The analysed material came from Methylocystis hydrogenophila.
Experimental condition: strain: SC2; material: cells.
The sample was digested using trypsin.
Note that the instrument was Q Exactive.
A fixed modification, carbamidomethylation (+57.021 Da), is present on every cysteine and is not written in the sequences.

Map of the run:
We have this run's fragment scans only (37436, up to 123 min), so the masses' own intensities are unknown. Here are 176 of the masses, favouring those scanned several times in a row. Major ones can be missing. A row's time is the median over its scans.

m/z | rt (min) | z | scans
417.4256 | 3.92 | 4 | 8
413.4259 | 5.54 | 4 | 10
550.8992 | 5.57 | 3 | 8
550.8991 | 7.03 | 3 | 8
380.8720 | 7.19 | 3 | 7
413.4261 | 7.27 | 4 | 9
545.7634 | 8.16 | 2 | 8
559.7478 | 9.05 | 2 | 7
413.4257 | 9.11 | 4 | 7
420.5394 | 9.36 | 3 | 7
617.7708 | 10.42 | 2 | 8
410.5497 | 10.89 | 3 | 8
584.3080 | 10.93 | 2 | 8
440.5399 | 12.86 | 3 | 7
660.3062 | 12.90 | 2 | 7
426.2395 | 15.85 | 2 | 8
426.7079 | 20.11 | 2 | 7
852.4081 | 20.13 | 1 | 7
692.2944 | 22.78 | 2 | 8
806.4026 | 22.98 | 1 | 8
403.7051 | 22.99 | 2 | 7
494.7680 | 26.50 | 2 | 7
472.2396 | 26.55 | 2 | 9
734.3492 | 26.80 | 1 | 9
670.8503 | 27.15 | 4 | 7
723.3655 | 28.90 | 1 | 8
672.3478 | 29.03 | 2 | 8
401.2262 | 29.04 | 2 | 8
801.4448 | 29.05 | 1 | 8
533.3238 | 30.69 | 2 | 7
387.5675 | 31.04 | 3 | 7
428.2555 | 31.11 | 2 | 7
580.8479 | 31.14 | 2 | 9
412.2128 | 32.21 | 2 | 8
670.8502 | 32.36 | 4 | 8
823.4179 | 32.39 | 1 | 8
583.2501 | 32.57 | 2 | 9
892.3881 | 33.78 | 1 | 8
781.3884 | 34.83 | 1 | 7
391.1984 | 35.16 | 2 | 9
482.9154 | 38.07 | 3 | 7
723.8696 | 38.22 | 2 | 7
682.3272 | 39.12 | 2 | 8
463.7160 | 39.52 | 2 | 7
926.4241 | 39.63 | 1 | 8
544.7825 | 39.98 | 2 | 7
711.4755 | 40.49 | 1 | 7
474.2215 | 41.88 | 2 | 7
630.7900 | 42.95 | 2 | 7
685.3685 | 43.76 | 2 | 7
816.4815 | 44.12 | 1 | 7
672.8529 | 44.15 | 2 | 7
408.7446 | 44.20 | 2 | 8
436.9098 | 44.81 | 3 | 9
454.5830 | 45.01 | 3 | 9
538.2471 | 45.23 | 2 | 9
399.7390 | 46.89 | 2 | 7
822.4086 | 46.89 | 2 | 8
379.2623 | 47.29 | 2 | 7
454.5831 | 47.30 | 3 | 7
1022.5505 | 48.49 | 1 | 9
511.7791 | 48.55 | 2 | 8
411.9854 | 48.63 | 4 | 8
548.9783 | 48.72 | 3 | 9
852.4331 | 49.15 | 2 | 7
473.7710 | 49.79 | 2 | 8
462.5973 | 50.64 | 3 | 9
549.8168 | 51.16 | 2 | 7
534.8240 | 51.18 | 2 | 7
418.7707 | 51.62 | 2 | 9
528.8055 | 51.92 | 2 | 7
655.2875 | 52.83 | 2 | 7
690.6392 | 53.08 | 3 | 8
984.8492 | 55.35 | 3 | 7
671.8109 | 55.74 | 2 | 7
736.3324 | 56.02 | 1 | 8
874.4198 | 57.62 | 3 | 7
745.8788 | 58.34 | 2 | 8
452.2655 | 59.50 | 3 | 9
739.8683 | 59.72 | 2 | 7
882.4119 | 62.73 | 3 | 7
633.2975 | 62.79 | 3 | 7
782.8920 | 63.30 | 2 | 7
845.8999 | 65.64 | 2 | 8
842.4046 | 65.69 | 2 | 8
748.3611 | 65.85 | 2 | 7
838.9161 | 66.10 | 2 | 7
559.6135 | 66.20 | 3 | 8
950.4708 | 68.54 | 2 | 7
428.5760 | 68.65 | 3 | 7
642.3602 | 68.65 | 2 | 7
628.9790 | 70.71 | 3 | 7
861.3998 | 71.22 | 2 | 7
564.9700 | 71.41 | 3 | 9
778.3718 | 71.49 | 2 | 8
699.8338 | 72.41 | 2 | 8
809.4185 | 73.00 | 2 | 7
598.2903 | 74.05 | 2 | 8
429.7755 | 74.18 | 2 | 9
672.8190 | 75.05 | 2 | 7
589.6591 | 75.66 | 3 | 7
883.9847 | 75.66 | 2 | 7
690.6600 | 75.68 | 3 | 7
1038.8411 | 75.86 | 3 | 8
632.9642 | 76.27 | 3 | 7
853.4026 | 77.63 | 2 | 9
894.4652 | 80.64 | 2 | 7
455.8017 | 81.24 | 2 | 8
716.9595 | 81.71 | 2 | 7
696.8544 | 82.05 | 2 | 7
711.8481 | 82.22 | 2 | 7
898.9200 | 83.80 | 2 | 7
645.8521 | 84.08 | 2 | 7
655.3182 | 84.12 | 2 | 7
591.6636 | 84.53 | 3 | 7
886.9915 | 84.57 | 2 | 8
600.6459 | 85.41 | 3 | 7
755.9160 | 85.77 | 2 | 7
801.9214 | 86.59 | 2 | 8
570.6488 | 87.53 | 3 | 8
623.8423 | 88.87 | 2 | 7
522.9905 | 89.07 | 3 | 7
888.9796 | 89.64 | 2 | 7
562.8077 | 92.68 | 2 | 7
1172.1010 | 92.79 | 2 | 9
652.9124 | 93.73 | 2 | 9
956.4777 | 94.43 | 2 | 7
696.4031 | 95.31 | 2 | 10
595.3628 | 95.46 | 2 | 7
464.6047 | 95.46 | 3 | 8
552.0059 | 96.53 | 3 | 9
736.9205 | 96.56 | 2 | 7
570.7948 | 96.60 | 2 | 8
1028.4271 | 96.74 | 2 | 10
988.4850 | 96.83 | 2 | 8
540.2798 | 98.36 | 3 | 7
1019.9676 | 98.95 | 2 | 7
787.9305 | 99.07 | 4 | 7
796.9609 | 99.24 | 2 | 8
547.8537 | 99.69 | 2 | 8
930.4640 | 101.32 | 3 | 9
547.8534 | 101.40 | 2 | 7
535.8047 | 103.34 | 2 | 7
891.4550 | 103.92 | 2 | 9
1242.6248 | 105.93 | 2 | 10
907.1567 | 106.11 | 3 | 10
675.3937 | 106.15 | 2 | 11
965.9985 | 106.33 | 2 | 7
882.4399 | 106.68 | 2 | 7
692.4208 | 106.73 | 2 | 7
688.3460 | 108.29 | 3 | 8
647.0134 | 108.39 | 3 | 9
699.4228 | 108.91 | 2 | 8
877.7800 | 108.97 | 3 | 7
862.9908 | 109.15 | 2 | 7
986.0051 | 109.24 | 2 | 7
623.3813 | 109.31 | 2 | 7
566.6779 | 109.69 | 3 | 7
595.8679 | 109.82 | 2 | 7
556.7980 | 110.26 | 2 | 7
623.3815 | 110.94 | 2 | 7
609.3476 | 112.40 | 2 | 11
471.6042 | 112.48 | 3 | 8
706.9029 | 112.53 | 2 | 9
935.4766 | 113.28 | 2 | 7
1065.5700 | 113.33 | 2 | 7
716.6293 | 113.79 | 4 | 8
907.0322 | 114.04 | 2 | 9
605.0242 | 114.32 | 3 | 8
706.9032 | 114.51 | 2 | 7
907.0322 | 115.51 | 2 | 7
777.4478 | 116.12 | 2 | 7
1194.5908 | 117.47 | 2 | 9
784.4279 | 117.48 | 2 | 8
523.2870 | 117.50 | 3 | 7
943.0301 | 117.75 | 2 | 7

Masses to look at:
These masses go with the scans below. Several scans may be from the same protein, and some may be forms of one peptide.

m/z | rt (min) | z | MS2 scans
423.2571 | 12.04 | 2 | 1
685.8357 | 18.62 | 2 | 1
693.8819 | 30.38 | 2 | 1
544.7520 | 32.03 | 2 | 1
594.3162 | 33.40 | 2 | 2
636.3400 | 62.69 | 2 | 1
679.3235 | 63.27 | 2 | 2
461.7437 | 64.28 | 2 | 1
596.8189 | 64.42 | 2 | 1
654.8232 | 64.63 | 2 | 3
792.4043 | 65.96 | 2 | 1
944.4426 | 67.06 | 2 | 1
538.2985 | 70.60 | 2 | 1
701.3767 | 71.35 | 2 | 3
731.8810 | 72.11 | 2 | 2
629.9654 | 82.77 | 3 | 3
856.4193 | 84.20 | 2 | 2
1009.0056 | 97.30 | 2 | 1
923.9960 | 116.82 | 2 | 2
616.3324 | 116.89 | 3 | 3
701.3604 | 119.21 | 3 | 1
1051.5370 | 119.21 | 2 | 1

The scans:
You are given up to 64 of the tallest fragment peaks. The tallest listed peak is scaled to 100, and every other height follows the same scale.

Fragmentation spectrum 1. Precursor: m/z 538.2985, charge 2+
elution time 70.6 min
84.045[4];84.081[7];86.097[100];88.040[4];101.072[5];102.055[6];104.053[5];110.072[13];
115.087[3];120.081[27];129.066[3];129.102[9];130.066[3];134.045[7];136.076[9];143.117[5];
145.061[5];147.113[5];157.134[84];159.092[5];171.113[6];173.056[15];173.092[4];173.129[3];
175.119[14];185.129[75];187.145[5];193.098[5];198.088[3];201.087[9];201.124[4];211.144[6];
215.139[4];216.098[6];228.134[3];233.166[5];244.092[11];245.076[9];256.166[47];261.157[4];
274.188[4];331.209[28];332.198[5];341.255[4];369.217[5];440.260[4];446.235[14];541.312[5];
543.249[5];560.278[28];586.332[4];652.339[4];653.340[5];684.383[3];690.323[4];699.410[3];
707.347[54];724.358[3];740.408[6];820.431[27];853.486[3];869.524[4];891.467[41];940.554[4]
Assignments: 86.10 L/I immonium, 88.04 D immonium, 120.08 F immonium, 145.06 DG-CO internal, 157.13 a2, 173.06 DG internal, 175.12 y1, 185.13 b2, 233.17 LF-CO internal, 256.17 b3, 261.16 LF internal, 274.19 y2, 331.21 y3, 332.20 ALF internal, 446.24 y4, 543.25 y5-NH3, 560.28 y5, 690.32 y6-NH3, 707.35 y6, 820.43 y7, 891.47 y8
Suggested sequence: ALALFNDGVR 99%
Protein: Uncharacterized protein (F7D13_15590, A0ABX6EKV0, Methylocystis rosea)

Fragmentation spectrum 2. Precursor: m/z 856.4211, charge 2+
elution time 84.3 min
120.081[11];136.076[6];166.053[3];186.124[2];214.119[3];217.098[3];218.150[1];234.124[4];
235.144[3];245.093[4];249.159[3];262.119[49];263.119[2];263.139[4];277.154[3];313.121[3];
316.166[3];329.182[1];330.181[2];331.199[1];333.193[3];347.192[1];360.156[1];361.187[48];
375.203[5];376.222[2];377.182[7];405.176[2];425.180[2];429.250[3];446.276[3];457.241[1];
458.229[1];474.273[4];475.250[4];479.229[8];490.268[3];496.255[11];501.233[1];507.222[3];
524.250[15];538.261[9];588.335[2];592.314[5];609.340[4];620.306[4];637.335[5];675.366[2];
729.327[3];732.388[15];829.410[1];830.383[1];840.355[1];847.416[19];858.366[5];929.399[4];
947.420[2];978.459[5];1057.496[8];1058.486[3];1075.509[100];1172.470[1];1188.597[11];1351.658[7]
Assignments: 120.08 F immonium, 136.08 Y immonium, 186.12 NV-CO internal, 214.12 NV internal, 218.15 y2, 234.12 a2, 235.14 VY-CO internal, 245.09 b2-NH3, 249.16 YI-CO internal, 262.12 b2, 263.14 VY internal, 277.15 YI internal, 329.18 y3-H2O, 333.19 a3, 347.19 y3, 361.19 b3, 376.22 VYI internal, 377.18 NVY internal, 457.24 y4-H2O, 458.23 y4-NH3, 475.25 y4, 490.27 NVYI internal, 496.26 a4, 507.22 b4-NH3, 524.25 b4, 538.26 y10^2, 588.34 y5, 609.34 a5, 620.31 b5-NH3, 637.34 b5, 675.37 y6, 732.39 y7, 829.41 y8-H2O, 830.38 y8-NH3, 847.42 y8, 978.46 y9, 1057.50 y10-H2O, 1058.49 y10-NH3, 1075.51 y10, 1188.60 y11, 1351.66 y12
Suggested sequence: FNVYIPMDGSLQEAK 99%
Protein: Phosphopantetheine-binding protein (EHO51_09775, A0A3G8M503, Methylocystis rosea)

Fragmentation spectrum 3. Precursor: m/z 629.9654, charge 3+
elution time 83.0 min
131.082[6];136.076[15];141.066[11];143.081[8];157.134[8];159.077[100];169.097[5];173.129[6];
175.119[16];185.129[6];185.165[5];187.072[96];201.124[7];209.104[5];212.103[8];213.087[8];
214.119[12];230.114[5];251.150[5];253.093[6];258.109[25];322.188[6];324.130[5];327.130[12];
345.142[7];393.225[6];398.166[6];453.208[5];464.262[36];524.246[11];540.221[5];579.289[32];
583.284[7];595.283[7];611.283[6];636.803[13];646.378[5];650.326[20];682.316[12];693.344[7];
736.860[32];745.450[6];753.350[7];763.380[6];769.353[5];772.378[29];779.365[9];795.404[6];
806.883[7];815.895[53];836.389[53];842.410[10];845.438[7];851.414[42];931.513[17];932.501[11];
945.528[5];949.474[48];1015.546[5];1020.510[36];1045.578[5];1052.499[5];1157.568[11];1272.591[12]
Assignments: 143.08 AA internal, 157.13 AL-CO internal, 159.08 a2, 173.13 SI-CO internal, 175.12 y1, 185.13 AL internal, 187.07 b2, 201.12 SI internal, 209.10 HA internal, 230.11 a3, 253.09 DH internal, 258.11 b3, 322.19 y2, 324.13 DHA internal, 327.13 b4-H2O, 345.14 b4, 393.23 y3, 398.17 b5-H2O, 453.21 SIDH internal, 464.26 y4, 579.29 y5, 636.80 y12^2, 650.33 y6, 693.34 y13^2, 736.86 y14^2, 763.38 y15-H2O^2, 772.38 y15^2, 779.37 y7, 806.88 y16-H2O^2, 815.90 y16^2, 836.39 y8, 842.41 y17-H2O^2, 851.41 y17^2, 949.47 y9, 1020.51 y10, 1052.50 b11, 1157.57 y11, 1272.59 y12
Suggested sequence: DAASASIDHALGEADAAFR 99%
Protein: Uncharacterized protein (EHO51_17780, A0A3G8M8U9, Methylocystis rosea)

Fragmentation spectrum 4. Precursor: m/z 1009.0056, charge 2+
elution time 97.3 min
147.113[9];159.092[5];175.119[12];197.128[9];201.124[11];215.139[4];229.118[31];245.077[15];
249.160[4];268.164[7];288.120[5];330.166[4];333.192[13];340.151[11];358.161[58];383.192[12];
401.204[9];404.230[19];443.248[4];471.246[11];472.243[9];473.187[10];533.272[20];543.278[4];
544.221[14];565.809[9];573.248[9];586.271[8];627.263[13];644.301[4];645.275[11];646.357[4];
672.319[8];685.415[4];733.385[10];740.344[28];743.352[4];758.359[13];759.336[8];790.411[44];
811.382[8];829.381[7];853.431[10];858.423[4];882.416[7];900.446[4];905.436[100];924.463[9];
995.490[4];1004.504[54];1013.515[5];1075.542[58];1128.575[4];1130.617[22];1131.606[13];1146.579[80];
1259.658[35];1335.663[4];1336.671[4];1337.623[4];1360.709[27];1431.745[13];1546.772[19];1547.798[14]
Assignments: 147.11 y1, 159.09 W immonium, 197.13 TL-H2O internal, 201.12 a2, 215.14 TL internal, 229.12 b2, 245.08 DE internal, 288.12 DAT internal, 330.17 a3, 333.19 y2, 340.15 b3-H2O, 358.16 b3, 401.20 IDAT internal, 404.23 y3, 443.25 a4, 471.25 b4, 473.19 DEID internal, 533.27 y4, 586.27 b5, 646.36 y5, 733.39 y6, 740.34 b7-H2O, 758.36 b7, 790.41 y7, 853.43 b8-H2O, 905.44 y8, 924.46 b9-H2O, 1004.50 y9, 1013.52 b10, 1075.54 y10, 1128.58 y11-H2O, 1146.58 y11, 1259.66 y12, 1360.71 y13, 1431.75 y14, 1546.77 y15
Suggested sequence: LDEIDATLAAVDGSIEAWK 99%
Protein: Uncharacterized protein (EHO51_17780, A0A3G8M8U9, Methylocystis rosea)

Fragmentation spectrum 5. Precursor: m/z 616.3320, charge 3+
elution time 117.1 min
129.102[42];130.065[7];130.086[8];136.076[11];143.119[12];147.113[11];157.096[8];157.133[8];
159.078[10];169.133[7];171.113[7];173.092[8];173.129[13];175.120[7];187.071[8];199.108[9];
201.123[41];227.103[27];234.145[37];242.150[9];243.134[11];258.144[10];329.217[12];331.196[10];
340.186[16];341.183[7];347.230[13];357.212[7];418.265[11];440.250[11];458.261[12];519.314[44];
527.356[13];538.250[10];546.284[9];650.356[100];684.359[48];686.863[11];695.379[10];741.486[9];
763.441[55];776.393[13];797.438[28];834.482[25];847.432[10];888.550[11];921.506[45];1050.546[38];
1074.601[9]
Assignments: 129.10 y1-H2O, 130.09 y1-NH3, 147.11 y1, 157.10 GV internal, 159.08 SA internal, 171.11 TP-CO internal, 173.09 TA internal, 173.13 a2, 199.11 TP internal, 201.12 b2, 227.10 PE internal, 234.15 y2, 243.13 EI internal, 258.14 b3, 329.22 y3-H2O, 340.19 PEI internal, 347.23 y3, 357.21 b4, 418.27 y4, 440.25 b5-H2O, 458.26 b5, 519.31 y5, 650.36 y6, 684.36 b7, 686.86 y13-NH3^2, 695.38 y13^2, 763.44 y7, 797.44 b8, 834.48 y8, 921.51 y9, 1050.55 y10
Suggested sequence: ISGVTPEIESAIMTALSK 99%
Protein: non-specific serine/threonine protein kinase (EHO51_14945, A0A3G8M8V4, Methylocystis rosea)

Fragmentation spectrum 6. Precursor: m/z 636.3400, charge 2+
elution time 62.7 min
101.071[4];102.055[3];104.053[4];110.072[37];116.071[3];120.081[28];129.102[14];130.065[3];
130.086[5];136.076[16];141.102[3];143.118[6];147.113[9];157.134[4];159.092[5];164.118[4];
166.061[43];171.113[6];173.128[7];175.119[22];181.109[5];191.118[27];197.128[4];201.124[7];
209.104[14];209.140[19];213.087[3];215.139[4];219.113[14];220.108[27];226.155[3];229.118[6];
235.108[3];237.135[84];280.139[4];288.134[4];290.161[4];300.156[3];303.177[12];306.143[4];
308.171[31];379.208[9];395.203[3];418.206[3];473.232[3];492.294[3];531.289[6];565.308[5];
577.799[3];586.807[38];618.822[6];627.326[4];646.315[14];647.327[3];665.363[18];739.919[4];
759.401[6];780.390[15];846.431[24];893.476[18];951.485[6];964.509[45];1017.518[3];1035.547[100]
Assignments: 102.06 E immonium, 110.07 H immonium, 120.08 F immonium, 175.12 y1, 181.11 HA-CO internal, 201.12 LD-CO internal, 209.10 HA internal, 209.14 a2, 229.12 LD internal, 237.14 b2, 280.14 HAA internal, 290.16 b3-H2O, 300.16 ALD internal, 308.17 b3, 379.21 b4, 492.29 b5, 577.80 y10-H2O^2, 586.81 y10^2, 665.36 y5, 780.39 y6, 893.48 y7, 964.51 y8, 1035.55 y9
Suggested sequence: VHAALDTFLER 99%
Protein: non-specific serine/threonine protein kinase (EHO51_14945, A0A3G8M8V4, Methylocystis rosea)

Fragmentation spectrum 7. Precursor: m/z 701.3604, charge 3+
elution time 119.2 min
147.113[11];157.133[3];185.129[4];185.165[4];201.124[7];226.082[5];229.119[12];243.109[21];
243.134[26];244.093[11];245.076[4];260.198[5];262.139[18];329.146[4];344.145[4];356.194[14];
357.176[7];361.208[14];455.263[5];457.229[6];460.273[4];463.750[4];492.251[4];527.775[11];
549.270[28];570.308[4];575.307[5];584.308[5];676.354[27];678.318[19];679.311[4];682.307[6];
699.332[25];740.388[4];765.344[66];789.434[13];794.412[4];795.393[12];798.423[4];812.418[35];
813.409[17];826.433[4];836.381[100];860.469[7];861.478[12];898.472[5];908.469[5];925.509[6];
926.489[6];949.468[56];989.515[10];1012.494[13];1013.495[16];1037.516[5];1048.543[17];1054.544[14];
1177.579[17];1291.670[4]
Assignments: 147.11 y1, 157.13 IA-CO internal, 185.13 IA internal, 201.12 EV-CO internal, 226.08 b2-NH3, 229.12 EV internal, 243.11 b2, 243.13 EI internal, 245.08 DE internal, 262.14 y2, 344.15 VDE internal, 356.19 b3, 361.21 y3, 455.26 b4, 457.23 LVDE internal, 492.25 y4, 549.27 y5, 678.32 y6, 682.31 b6-NH3, 699.33 b6, 765.34 y7, 794.41 b7-H2O, 795.39 b7-NH3, 812.42 b7, 836.38 y8, 908.47 b8-NH3, 925.51 b8, 949.47 y9, 1037.52 b9-NH3, 1048.54 y10, 1054.54 b9, 1177.58 y11
Suggested sequence: NQLVDEIIEVIASEGMVDK 99%
Protein: Phosphopantetheine-binding protein (EHO51_09775, A0A3G8M503, Methylocystis rosea)

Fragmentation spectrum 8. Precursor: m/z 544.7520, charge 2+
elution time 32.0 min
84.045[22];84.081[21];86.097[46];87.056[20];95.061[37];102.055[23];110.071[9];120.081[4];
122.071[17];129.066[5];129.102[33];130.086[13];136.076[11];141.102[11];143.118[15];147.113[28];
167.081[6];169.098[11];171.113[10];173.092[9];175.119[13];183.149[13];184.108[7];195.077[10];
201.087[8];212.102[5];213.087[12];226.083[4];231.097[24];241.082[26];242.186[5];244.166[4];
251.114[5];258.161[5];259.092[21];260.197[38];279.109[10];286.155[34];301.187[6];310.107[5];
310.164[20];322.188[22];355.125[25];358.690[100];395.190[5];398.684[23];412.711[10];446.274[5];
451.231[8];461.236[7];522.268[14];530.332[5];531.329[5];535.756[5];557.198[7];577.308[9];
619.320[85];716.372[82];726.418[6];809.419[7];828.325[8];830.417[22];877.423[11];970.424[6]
Assignments: 84.05 E-H2O immonium, 87.06 N immonium, 102.06 a1, 120.08 F immonium, 141.10 PA-CO internal, 169.10 PA internal, 173.09 AE-CO internal, 175.12 y1, 184.11 NP-CO internal, 201.09 AE internal, 212.10 NP internal, 231.10 a2, 241.08 b2-H2O, 259.09 b2, 310.16 y5^2, 322.19 y2, 355.13 b3-H2O, 358.69 y6^2, 395.19 PPAE internal, 451.23 y3, 522.27 y4, 619.32 y5, 716.37 y6, 830.42 y7
Suggested sequence: EENPPAEFR 99%
Protein: Uncharacterized protein (F7D13_15590, A0ABX6EKV0, Methylocystis rosea)

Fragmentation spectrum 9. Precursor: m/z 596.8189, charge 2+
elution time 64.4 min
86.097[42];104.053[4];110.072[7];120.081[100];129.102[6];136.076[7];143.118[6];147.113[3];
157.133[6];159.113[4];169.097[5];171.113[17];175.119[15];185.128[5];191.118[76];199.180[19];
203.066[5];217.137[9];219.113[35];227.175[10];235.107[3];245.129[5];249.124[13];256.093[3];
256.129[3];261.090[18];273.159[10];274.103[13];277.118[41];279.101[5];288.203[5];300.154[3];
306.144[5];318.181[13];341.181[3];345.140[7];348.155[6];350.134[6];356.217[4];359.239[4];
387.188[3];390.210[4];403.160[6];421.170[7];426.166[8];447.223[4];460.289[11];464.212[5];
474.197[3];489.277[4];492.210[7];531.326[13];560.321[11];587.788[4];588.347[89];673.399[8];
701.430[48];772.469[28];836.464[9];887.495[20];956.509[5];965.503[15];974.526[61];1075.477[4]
Assignments: 86.10 L/I immonium, 120.08 F immonium, 143.12 LG-CO internal, 157.13 AL-CO internal, 171.11 LG internal, 175.12 y1, 185.13 AL internal, 191.12 a2, 203.07 SD internal, 219.11 b2, 235.11 FS internal, 256.09 SDA-H2O internal, 274.10 SDA internal, 288.20 y2, 300.15 DAL internal, 306.14 b3, 350.13 FSD internal, 359.24 y3, 387.19 SDAL internal, 403.16 b4-H2O, 421.17 b4, 460.29 y4, 464.21 a5, 474.20 b5-H2O, 492.21 b5, 531.33 y5, 588.35 y6, 701.43 y7, 772.47 y8, 887.50 y9, 956.51 y10-H2O, 974.53 y10
Suggested sequence: AFSDALGATALR 99%
Protein: non-specific serine/threonine protein kinase (EHO51_14945, A0A3G8M8V4, Methylocystis rosea)
Probably co-isolated: ILEYLAVQSR [z=2] - 227.18 b2, 356.22 b3, 390.21 y3, 489.28 y4, 673.40 y6, 836.46 y7, 965.50 y8

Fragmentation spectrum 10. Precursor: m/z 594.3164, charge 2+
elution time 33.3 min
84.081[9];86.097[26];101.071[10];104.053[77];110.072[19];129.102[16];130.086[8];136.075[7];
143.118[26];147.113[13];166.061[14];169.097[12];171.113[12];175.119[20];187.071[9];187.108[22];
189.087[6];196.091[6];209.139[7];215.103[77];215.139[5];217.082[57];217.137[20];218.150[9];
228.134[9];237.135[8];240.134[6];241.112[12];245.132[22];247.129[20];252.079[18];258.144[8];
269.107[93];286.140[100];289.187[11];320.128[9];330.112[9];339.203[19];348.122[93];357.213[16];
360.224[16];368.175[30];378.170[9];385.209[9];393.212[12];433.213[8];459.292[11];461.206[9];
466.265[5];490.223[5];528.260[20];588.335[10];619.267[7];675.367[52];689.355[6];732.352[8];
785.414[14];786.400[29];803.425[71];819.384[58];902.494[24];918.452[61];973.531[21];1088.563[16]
Assignments: 84.08 K-NH3 immonium, 101.07 Q immonium, 129.10 y1-H2O, 130.09 y1-NH3, 147.11 y1, 187.11 a2, 215.10 b2, 218.15 y2, 258.14 a3, 286.14 b3, 289.19 y3, 357.21 a4, 360.22 y4, 385.21 b4, 393.21 y8-H2O^2, 459.29 y5, 588.34 y6, 675.37 y7, 785.41 y8-H2O, 786.40 y8-NH3, 803.43 y8, 902.49 y9, 973.53 y10, 1088.56 y11
Suggested sequence: VDAVQSEVAAAK 99%
Protein: Uncharacterized protein (EHO51_17780, A0A3G8M8U9, Methylocystis rosea)

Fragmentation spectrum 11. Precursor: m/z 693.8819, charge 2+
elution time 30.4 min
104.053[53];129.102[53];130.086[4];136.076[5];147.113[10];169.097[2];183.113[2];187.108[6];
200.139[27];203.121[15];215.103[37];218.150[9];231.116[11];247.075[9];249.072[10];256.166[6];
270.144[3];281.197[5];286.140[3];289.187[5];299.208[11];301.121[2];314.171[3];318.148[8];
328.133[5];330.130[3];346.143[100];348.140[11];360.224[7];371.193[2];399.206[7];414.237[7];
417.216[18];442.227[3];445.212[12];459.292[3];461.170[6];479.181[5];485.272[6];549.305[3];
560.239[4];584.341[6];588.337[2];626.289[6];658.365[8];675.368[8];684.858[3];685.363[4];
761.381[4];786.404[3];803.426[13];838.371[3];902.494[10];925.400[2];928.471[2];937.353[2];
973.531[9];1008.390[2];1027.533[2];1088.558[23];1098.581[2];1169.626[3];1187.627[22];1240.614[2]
Relative to scan 10, this peptide measures about 199.13 Da heavier. Shared peaks include that scan's y4, y5, y6, y7, y8, y9, y10 and y11. Shifted by that mass: scan 10's b2 to 414.24 (b4 here), b3 to 485.27 (b5 here), b4 to 584.34 (b6 here).
Assignments: 129.10 y1-H2O, 130.09 y1-NH3, 147.11 y1, 183.11 b2-NH3, 200.14 b2, 218.15 y2, 281.20 b3-H2O, 286.14 VDA internal, 289.19 y3, 299.21 b3, 360.22 y4, 371.19 EVAA internal, 414.24 b4, 459.29 y5, 485.27 b5, 584.34 b6, 588.34 y6, 658.37 y13^2, 675.37 y7, 685.36 p-NH3^2, 786.40 y8-NH3, 803.43 y8, 902.49 y9, 928.47 b9, 973.53 y10, 1027.53 b10, 1088.56 y11, 1098.58 b11, 1169.63 b12, 1187.63 y12
Suggested sequence: AKVDAVQSEVAAAK 99%
Protein: Uncharacterized protein (EHO51_17780, A0A3G8M8U9, Methylocystis rosea)

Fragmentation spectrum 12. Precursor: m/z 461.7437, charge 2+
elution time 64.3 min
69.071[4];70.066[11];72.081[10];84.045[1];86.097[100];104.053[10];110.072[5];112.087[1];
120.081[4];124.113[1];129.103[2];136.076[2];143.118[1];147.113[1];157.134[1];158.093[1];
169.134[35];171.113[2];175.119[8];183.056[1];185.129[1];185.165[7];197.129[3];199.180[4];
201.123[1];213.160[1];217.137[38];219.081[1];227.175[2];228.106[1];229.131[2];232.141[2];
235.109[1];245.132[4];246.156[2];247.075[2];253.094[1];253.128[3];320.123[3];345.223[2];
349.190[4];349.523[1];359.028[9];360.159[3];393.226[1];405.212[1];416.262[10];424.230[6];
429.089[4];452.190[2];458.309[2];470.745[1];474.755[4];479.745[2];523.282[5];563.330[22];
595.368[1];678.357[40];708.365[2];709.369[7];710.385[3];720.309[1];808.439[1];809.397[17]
Assignments: 86.10 L/I immonium, 104.05 M immonium, 112.09 R-NH3 immonium, 120.08 F immonium, 143.12 GI-CO internal, 157.13 IA-CO internal, 158.09 y1-NH3, 171.11 GI internal, 175.12 y1, 185.13 IA internal, 217.14 a2, 219.08 MD-CO internal, 229.13 y2-NH3, 245.13 b2, 246.16 y2, 247.08 MD internal, 320.12 DFG internal, 360.16 b3, 416.26 y4, 563.33 y5, 678.36 y6, 809.40 y7
Suggested sequence: IMDFGIAR 99%
Protein: non-specific serine/threonine protein kinase (EHO51_14945, A0A3G8M8V4, Methylocystis rosea)

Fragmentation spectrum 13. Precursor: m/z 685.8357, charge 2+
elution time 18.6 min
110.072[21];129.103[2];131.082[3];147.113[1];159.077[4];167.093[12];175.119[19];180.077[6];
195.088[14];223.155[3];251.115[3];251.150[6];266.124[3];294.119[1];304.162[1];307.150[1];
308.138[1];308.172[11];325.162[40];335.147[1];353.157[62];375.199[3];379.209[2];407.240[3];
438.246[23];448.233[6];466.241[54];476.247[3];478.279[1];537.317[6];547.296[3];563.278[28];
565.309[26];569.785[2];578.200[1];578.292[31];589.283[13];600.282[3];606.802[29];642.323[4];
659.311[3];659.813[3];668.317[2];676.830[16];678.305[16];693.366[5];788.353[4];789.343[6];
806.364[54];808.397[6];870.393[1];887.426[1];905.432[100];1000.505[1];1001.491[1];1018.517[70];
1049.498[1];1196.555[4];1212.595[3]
Assignments: 110.07 H immonium, 131.08 a2, 159.08 b2, 167.09 GH-CO internal, 175.12 y1, 195.09 GH internal, 223.16 HL-CO internal, 251.15 HL internal, 266.12 AGH internal, 304.16 y2, 308.17 GHL internal, 325.16 a4, 335.15 b4-H2O, 353.16 b4, 375.20 y3, 379.21 AGHL internal, 407.24 GHLV internal, 438.25 a5, 448.23 b5-H2O, 466.24 b5, 476.25 y4, 478.28 HLVQ internal, 537.32 a6, 547.30 b6-H2O, 563.28 y5, 565.31 b6, 578.29 y10^2, 606.80 y11^2, 642.32 y12^2, 676.83 p-H2O^2, 678.31 y6, 693.37 b7, 788.35 y7-H2O, 789.34 y7-NH3, 806.36 y7, 808.40 b8, 887.43 y8-H2O, 905.43 y8, 1000.51 y9-H2O, 1001.49 y9-NH3, 1018.52 y9, 1049.50 b11-H2O, 1196.56 b12, 1212.60 y11
Suggested sequence: SAGHLVQDSTAER 99%
Protein: non-specific serine/threonine protein kinase (EHO51_14945, A0A3G8M8V4, Methylocystis rosea)

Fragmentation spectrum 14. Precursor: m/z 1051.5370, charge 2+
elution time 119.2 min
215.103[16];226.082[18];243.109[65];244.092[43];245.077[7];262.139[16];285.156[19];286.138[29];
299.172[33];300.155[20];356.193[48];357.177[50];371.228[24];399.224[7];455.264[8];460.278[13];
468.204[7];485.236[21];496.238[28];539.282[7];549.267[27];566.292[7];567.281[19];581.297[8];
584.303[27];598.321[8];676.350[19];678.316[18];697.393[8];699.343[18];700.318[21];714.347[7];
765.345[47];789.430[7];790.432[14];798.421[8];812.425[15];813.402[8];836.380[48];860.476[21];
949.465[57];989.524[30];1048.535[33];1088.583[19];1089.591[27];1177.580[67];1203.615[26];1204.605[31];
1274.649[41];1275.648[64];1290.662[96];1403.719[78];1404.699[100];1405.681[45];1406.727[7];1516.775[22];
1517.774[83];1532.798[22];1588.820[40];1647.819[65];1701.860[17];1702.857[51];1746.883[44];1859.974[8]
The same neutral mass as scan 7, in a different charge state and at about the same time. Shared peaks include scan 7's y2, y5, y6, y7, y8, y9, y10 and y11.
Assignments: 215.10 VD internal, 226.08 b2-NH3, 243.11 b2, 245.08 DE internal, 262.14 y2, 356.19 b3, 371.23 VIAS internal, 455.26 b4, 549.27 y5, 678.32 y6, 699.34 b6, 765.35 y7, 812.43 b7, 836.38 y8, 949.47 y9, 1048.54 y10, 1177.58 y11, 1290.66 y12, 1532.80 y14, 1647.82 y15, 1746.88 y16, 1859.97 y17
Suggested sequence: NQLVDEIIEVIASEGMVDK 99%
Protein: Phosphopantetheine-binding protein (EHO51_09775, A0A3G8M503, Methylocystis rosea)

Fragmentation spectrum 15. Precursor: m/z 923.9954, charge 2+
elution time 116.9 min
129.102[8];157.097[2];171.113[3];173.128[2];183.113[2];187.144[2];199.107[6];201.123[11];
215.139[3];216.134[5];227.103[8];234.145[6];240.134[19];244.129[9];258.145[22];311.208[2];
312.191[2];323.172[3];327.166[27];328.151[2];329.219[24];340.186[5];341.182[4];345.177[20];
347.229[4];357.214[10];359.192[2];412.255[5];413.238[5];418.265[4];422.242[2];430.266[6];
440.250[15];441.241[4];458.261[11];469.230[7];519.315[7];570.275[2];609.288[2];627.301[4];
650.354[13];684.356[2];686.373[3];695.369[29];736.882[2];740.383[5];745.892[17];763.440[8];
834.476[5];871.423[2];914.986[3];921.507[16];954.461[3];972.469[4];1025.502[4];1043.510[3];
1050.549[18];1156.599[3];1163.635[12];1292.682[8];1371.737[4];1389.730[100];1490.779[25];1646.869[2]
Same neutral mass as scan 5, in a different charge state and at about the same time. Shared peaks include scan 5's y4, y5, y6, y7, y8, y9, y10 and y13^2.
Assignments: 129.10 y1-H2O, 157.10 GV internal, 171.11 TP-CO internal, 173.13 a2, 183.11 b2-H2O, 199.11 TP internal, 201.12 b2, 216.13 y2-H2O, 227.10 PE internal, 234.15 y2, 240.13 b3-H2O, 244.13 SGV internal, 258.15 b3, 328.15 TPE internal, 329.22 y3-H2O, 340.19 PEI internal, 345.18 SGVT internal, 347.23 y3, 357.21 b4, 418.27 y4, 430.27 a5, 440.25 b5-H2O, 458.26 b5, 469.23 PEIE internal, 519.32 y5, 627.30 PEIESA internal, 650.35 y6, 684.36 b7, 695.37 y13^2, 736.88 y14-H2O^2, 745.89 y14^2, 763.44 y7, 834.48 y8, 914.99 p-H2O^2, 921.51 y9, 1050.55 y10, 1163.64 y11, 1292.68 y12, 1389.73 y13, 1490.78 y14, 1646.87 y16
Suggested sequence: ISGVTPEIESAIMTALSK 99%
Protein: non-specific serine/threonine protein kinase (EHO51_14945, A0A3G8M8V4, Methylocystis rosea)

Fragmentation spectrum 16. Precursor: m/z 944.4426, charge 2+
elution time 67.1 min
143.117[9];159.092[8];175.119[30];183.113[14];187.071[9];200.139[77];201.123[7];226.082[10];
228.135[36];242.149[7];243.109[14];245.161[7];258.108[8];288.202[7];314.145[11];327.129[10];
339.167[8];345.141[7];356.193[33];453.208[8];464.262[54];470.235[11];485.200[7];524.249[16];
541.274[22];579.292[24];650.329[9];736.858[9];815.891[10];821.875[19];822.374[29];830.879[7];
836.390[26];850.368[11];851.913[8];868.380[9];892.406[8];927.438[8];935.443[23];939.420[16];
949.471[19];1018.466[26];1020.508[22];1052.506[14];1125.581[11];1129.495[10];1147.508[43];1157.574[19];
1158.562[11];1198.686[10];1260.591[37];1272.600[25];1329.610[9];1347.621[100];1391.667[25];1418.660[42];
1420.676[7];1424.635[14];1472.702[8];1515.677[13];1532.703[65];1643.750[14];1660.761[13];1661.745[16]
The same neutral mass as scan 3, in a different charge state, but 16 min earlier. The peaks in common include that scan's y6, y8, y9, y10, y11, y12, y14^2 and y16^2.
Assignments: 175.12 y1, 187.07 b2, 242.15 ALG internal, 258.11 b3, 327.13 b4-H2O, 345.14 b4, 453.21 SIDH internal, 464.26 y4, 485.20 b6-H2O, 579.29 y5, 650.33 y6, 736.86 y14^2, 815.89 y16^2, 836.39 y8, 850.37 b9-H2O, 868.38 b9, 935.44 p-H2O^2, 939.42 b10, 949.47 y9, 1020.51 y10, 1052.51 b11, 1157.57 y11, 1272.60 y12, 1424.64 b15, 1472.70 y14
Suggested sequence: DAASASIDHALGEADAAFR 99%
Protein: Uncharacterized protein (EHO51_17780, A0A3G8M8U9, Methylocystis rosea)

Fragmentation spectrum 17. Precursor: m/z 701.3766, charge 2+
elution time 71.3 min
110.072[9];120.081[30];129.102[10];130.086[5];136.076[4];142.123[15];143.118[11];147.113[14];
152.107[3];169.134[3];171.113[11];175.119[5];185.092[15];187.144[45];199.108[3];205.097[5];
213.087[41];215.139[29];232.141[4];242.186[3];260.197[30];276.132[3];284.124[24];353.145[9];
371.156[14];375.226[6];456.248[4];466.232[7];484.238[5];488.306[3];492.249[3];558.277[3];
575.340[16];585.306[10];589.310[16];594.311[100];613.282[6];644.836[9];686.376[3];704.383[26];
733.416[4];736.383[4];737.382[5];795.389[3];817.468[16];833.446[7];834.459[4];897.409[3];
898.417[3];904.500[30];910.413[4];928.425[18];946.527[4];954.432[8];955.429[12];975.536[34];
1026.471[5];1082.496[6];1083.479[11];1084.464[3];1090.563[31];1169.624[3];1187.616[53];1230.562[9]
Assignments: 129.10 y1-H2O, 130.09 y1-NH3, 147.11 y1, 171.11 TP-CO internal, 185.09 PD-CO internal, 187.14 a2, 199.11 TP internal, 213.09 PD internal, 215.14 b2, 242.19 y2-H2O, 260.20 y2, 284.12 PDA internal, 371.16 PDAS internal, 375.23 y3, 484.24 PDASI internal, 488.31 y4, 575.34 y5, 585.31 y11-H2O^2, 594.31 y11^2, 613.28 PDASIE internal, 644.84 y12^2, 686.38 y6-H2O, 704.38 y6, 817.47 y7, 904.50 y8, 975.54 y9, 1090.56 y10, 1187.62 y11
Suggested sequence: ITPDASIESLDLK 99%
Protein: Phosphopantetheine-binding protein (EHO51_09775, A0A3G8M503, Methylocystis rosea)

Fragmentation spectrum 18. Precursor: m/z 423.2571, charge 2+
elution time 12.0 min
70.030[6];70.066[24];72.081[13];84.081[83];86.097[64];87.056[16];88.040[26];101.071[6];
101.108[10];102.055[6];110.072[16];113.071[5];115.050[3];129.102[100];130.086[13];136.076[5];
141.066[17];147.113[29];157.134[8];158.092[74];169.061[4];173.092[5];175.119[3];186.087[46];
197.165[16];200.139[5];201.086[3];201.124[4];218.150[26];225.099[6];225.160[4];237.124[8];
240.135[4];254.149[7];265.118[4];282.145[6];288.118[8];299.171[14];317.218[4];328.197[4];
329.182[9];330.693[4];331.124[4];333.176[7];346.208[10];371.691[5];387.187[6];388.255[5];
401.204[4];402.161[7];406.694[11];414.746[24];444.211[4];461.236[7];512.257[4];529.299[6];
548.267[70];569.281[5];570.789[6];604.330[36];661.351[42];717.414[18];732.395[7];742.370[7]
Assignments: 72.08 V immonium, 84.08 K-NH3 immonium, 86.10 L/I immonium, 101.11 a1, 102.06 E immonium, 129.10 y1-H2O, 130.09 y1-NH3, 147.11 y1, 200.14 y2-H2O, 201.12 y2-NH3, 218.15 y2, 225.16 b2-NH3, 288.12 SEA internal, 317.22 y3, 387.19 SEAV internal, 388.26 y4, 401.20 ISEA internal, 414.75 p-NH3^2, 529.30 b5, 604.33 y6, 717.41 y7
Suggested sequence: KISEAVAK 99%
Protein: Uncharacterized protein (EHO51_17780, A0A3G8M8U9, Methylocystis rosea)
Probably co-isolated: NAISDQAK [z=2] - 186.09 b2, 299.17 b3, 346.21 y3, 461.24 y4, 548.27 y5, 661.35 y6

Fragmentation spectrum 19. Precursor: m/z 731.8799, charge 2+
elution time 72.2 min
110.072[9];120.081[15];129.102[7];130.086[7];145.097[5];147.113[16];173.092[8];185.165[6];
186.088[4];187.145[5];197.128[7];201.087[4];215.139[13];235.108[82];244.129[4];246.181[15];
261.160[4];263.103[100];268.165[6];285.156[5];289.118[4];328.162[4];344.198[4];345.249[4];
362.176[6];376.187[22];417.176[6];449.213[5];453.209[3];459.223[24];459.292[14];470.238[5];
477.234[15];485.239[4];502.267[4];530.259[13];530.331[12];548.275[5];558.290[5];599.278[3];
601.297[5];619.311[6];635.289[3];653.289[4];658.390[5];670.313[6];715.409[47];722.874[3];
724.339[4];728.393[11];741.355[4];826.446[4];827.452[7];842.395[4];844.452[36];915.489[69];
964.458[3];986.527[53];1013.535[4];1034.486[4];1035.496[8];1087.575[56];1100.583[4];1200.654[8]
Assignments: 120.08 F immonium, 129.10 y1-H2O, 130.09 y1-NH3, 145.10 TA-CO internal, 147.11 y1, 173.09 TA internal, 186.09 GQ internal, 187.15 LT-CO internal, 197.13 LT-H2O internal, 201.09 AE internal, 215.14 LT internal, 235.11 a2, 244.13 TAA internal, 246.18 y2, 261.16 FL internal, 263.10 b2, 285.16 ANV internal, 345.25 y3, 376.19 b3, 459.22 b4-H2O, 459.29 y4, 477.23 b4, 530.26 b5-H2O, 530.33 y5, 548.28 b5, 601.30 b6-H2O, 619.31 b6, 658.39 y6, 715.41 y7, 722.87 p-H2O^2, 826.45 y8-H2O, 844.45 y8, 915.49 y9, 986.53 y10, 1087.58 y11, 1200.65 y12
Suggested sequence: DFLTAAEGQANVVK 99%
Protein: Uncharacterized protein (EHO51_17780, A0A3G8M8U9, Methylocystis rosea)

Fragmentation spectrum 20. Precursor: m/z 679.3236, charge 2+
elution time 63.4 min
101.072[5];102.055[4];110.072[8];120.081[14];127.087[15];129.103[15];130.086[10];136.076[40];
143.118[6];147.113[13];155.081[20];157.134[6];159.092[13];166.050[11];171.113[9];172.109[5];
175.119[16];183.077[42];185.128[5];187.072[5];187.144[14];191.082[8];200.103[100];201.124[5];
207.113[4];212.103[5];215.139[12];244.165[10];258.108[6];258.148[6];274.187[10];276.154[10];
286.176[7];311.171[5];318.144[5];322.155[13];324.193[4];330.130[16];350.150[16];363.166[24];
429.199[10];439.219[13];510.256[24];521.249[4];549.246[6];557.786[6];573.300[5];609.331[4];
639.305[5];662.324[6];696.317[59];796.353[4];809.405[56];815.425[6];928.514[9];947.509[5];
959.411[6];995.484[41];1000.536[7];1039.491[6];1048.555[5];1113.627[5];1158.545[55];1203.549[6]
Assignments: 101.07 Q immonium, 102.06 E immonium, 129.10 y1-H2O, 130.09 y1-NH3, 136.08 Y immonium, 143.12 LG-CO internal, 147.11 y1, 159.09 W immonium, 171.11 LG internal, 172.11 a2, 183.08 b2-NH3, 187.07 GE internal, 200.10 b2, 258.11 GEA internal, 258.15 y2-H2O, 276.15 y2, 322.16 YW-CO internal, 350.15 YW internal, 363.17 b3, 439.22 y3, 510.26 y4, 521.25 a4, 549.25 b4, 662.32 b5, 696.32 y6, 809.41 y7, 995.48 y8, 1158.55 y9
Suggested sequence: AQYWLGEAYEK 99%
Protein: non-specific serine/threonine protein kinase (EHO51_14945, A0A3G8M8V4, Methylocystis rosea)

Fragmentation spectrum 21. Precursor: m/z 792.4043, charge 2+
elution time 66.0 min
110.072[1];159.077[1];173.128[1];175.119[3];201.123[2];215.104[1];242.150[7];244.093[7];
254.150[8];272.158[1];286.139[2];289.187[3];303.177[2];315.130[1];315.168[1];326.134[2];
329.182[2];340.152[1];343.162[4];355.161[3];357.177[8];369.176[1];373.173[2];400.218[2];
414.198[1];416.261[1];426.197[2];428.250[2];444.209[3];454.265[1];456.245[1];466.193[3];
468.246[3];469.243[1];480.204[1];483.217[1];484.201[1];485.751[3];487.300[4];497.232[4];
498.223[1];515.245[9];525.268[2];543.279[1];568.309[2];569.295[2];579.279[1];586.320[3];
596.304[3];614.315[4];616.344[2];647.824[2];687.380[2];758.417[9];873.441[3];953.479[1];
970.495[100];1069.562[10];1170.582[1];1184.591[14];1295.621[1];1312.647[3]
Assignments: 159.08 b2, 173.13 SL-CO internal, 175.12 y1, 201.12 SL internal, 215.10 DV internal, 242.15 LQ internal, 244.09 QD internal, 254.15 b3-H2O, 272.16 b3, 303.18 y2, 329.18 SLQ internal, 343.16 QDV internal, 355.16 PDAA internal, 357.18 LQD internal, 400.22 b4, 416.26 y3, 444.21 SLQD internal, 456.25 LQDV internal, 484.20 PDAAE internal, 485.75 y9^2, 487.30 y4, 497.23 b5-H2O, 498.22 b5-NH3, 515.25 b5, 586.32 a6, 596.30 b6-H2O, 614.32 b6, 616.34 y5, 647.82 y12-H2O^2, 687.38 y6, 758.42 y7, 873.44 y8, 970.50 y9, 1069.56 y10, 1184.59 y11, 1295.62 y12-NH3, 1312.65 y12
Suggested sequence: ASLQDVPDAAEALQR 99%
Protein: non-specific serine/threonine protein kinase (EHO51_14945, A0A3G8M8V4, Methylocystis rosea)

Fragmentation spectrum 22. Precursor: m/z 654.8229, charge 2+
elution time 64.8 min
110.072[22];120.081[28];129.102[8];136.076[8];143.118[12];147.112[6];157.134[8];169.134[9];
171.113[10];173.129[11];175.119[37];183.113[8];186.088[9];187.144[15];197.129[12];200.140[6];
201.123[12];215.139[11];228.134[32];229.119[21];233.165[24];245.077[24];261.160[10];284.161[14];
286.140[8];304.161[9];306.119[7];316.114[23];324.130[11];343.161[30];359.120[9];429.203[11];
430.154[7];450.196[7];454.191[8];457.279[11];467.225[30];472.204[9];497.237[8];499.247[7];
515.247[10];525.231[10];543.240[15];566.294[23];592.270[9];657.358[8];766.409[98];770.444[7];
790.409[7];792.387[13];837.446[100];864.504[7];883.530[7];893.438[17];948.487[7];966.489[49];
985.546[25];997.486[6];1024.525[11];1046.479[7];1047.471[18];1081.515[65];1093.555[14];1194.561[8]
Assignments: 136.08 Y immonium, 143.12 GL-CO internal, 171.11 GL internal, 173.13 IS-CO internal, 175.12 y1, 183.11 IS-H2O internal, 200.14 a3, 201.12 IS internal, 228.13 b3, 229.12 LD internal, 245.08 DE internal, 286.14 GLD internal, 304.16 y2, 316.11 DEA internal, 343.16 b4, 450.20 y3-NH3, 454.19 b5-H2O, 467.23 y3, 472.20 b5, 515.25 a6, 525.23 b6-H2O, 543.24 b6, 566.29 y4, 766.41 y6, 837.45 y7, 948.49 y8-H2O, 966.49 y8, 1081.52 y9
Suggested sequence: GGLDEAISVYER 99%
Protein: Uncharacterized protein (EHO51_17780, A0A3G8M8U9, Methylocystis rosea)

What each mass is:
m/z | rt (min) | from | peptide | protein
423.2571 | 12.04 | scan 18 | KISEAVAK | Uncharacterized protein (A0A3G8M8U9)
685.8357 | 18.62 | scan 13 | SAGHLVQDSTAER | non-specific serine/threonine protein kinase (A0A3G8M8V4)
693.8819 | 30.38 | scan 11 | AKVDAVQSEVAAAK | Uncharacterized protein (A0A3G8M8U9)
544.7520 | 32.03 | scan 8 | EENPPAEFR | Uncharacterized protein (A0ABX6EKV0)
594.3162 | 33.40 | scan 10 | VDAVQSEVAAAK | Uncharacterized protein (A0A3G8M8U9)
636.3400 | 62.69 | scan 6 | VHAALDTFLER | non-specific serine/threonine protein kinase (A0A3G8M8V4)
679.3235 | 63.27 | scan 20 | AQYWLGEAYEK | non-specific serine/threonine protein kinase (A0A3G8M8V4)
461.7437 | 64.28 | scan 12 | IMDFGIAR | non-specific serine/threonine protein kinase (A0A3G8M8V4)
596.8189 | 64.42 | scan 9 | AFSDALGATALR | non-specific serine/threonine protein kinase (A0A3G8M8V4)
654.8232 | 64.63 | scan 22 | GGLDEAISVYER | Uncharacterized protein (A0A3G8M8U9)
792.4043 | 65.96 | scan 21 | ASLQDVPDAAEALQR | non-specific serine/threonine protein kinase (A0A3G8M8V4)
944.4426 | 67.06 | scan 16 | DAASASIDHALGEADAAFR | Uncharacterized protein (A0A3G8M8U9)
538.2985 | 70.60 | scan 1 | ALALFNDGVR | Uncharacterized protein (A0ABX6EKV0)
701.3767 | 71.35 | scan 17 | ITPDASIESLDLK | Phosphopantetheine-binding protein (A0A3G8M503)
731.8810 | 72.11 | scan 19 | DFLTAAEGQANVVK | Uncharacterized protein (A0A3G8M8U9)
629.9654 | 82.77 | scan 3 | DAASASIDHALGEADAAFR | Uncharacterized protein (A0A3G8M8U9)
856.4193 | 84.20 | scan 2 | FNVYIPMDGSLQEAK | Phosphopantetheine-binding protein (A0A3G8M503)
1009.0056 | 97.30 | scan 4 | LDEIDATLAAVDGSIEAWK | Uncharacterized protein (A0A3G8M8U9)
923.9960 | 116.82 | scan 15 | ISGVTPEIESAIMTALSK | non-specific serine/threonine protein kinase (A0A3G8M8V4)
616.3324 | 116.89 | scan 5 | ISGVTPEIESAIMTALSK | non-specific serine/threonine protein kinase (A0A3G8M8V4)
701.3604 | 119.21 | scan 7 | NQLVDEIIEVIASEGMVDK | Phosphopantetheine-binding protein (A0A3G8M503)
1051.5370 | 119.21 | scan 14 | NQLVDEIIEVIASEGMVDK | Phosphopantetheine-binding protein (A0A3G8M503)

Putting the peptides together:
- Scans 1 and 8: 2 peptides of Uncharacterized protein (F7D13_15590, A0ABX6EKV0, Methylocystis rosea). These scans cover residues 35-43 and 107-116 of its 158 residues.
- Scans 2, 7, 14 and 17: 3 peptides of Phosphopantetheine-binding protein (EHO51_09775, A0A3G8M503, Methylocystis rosea). These scans cover residues 26-44, 47-59 and 74-88 of its 108 residues.
- Scans 3, 4, 10, 11, 16, 18, 19 and 22: 7 peptides of Uncharacterized protein (EHO51_17780, A0A3G8M8U9, Methylocystis rosea). These scans cover residues 18-36, 56-69, 92-105, 128-146, 175-186 and 190-197 of its 199 residues.
- Scans 5, 6, 9, 12, 13, 15, 20 and 21: 7 peptides of non-specific serine/threonine protein kinase (EHO51_14945, A0A3G8M8V4, Methylocystis rosea). These scans cover residues 24-34, 150-157, 234-251, 262-273, 282-294, 518-528 and 547-561 of its 569 residues.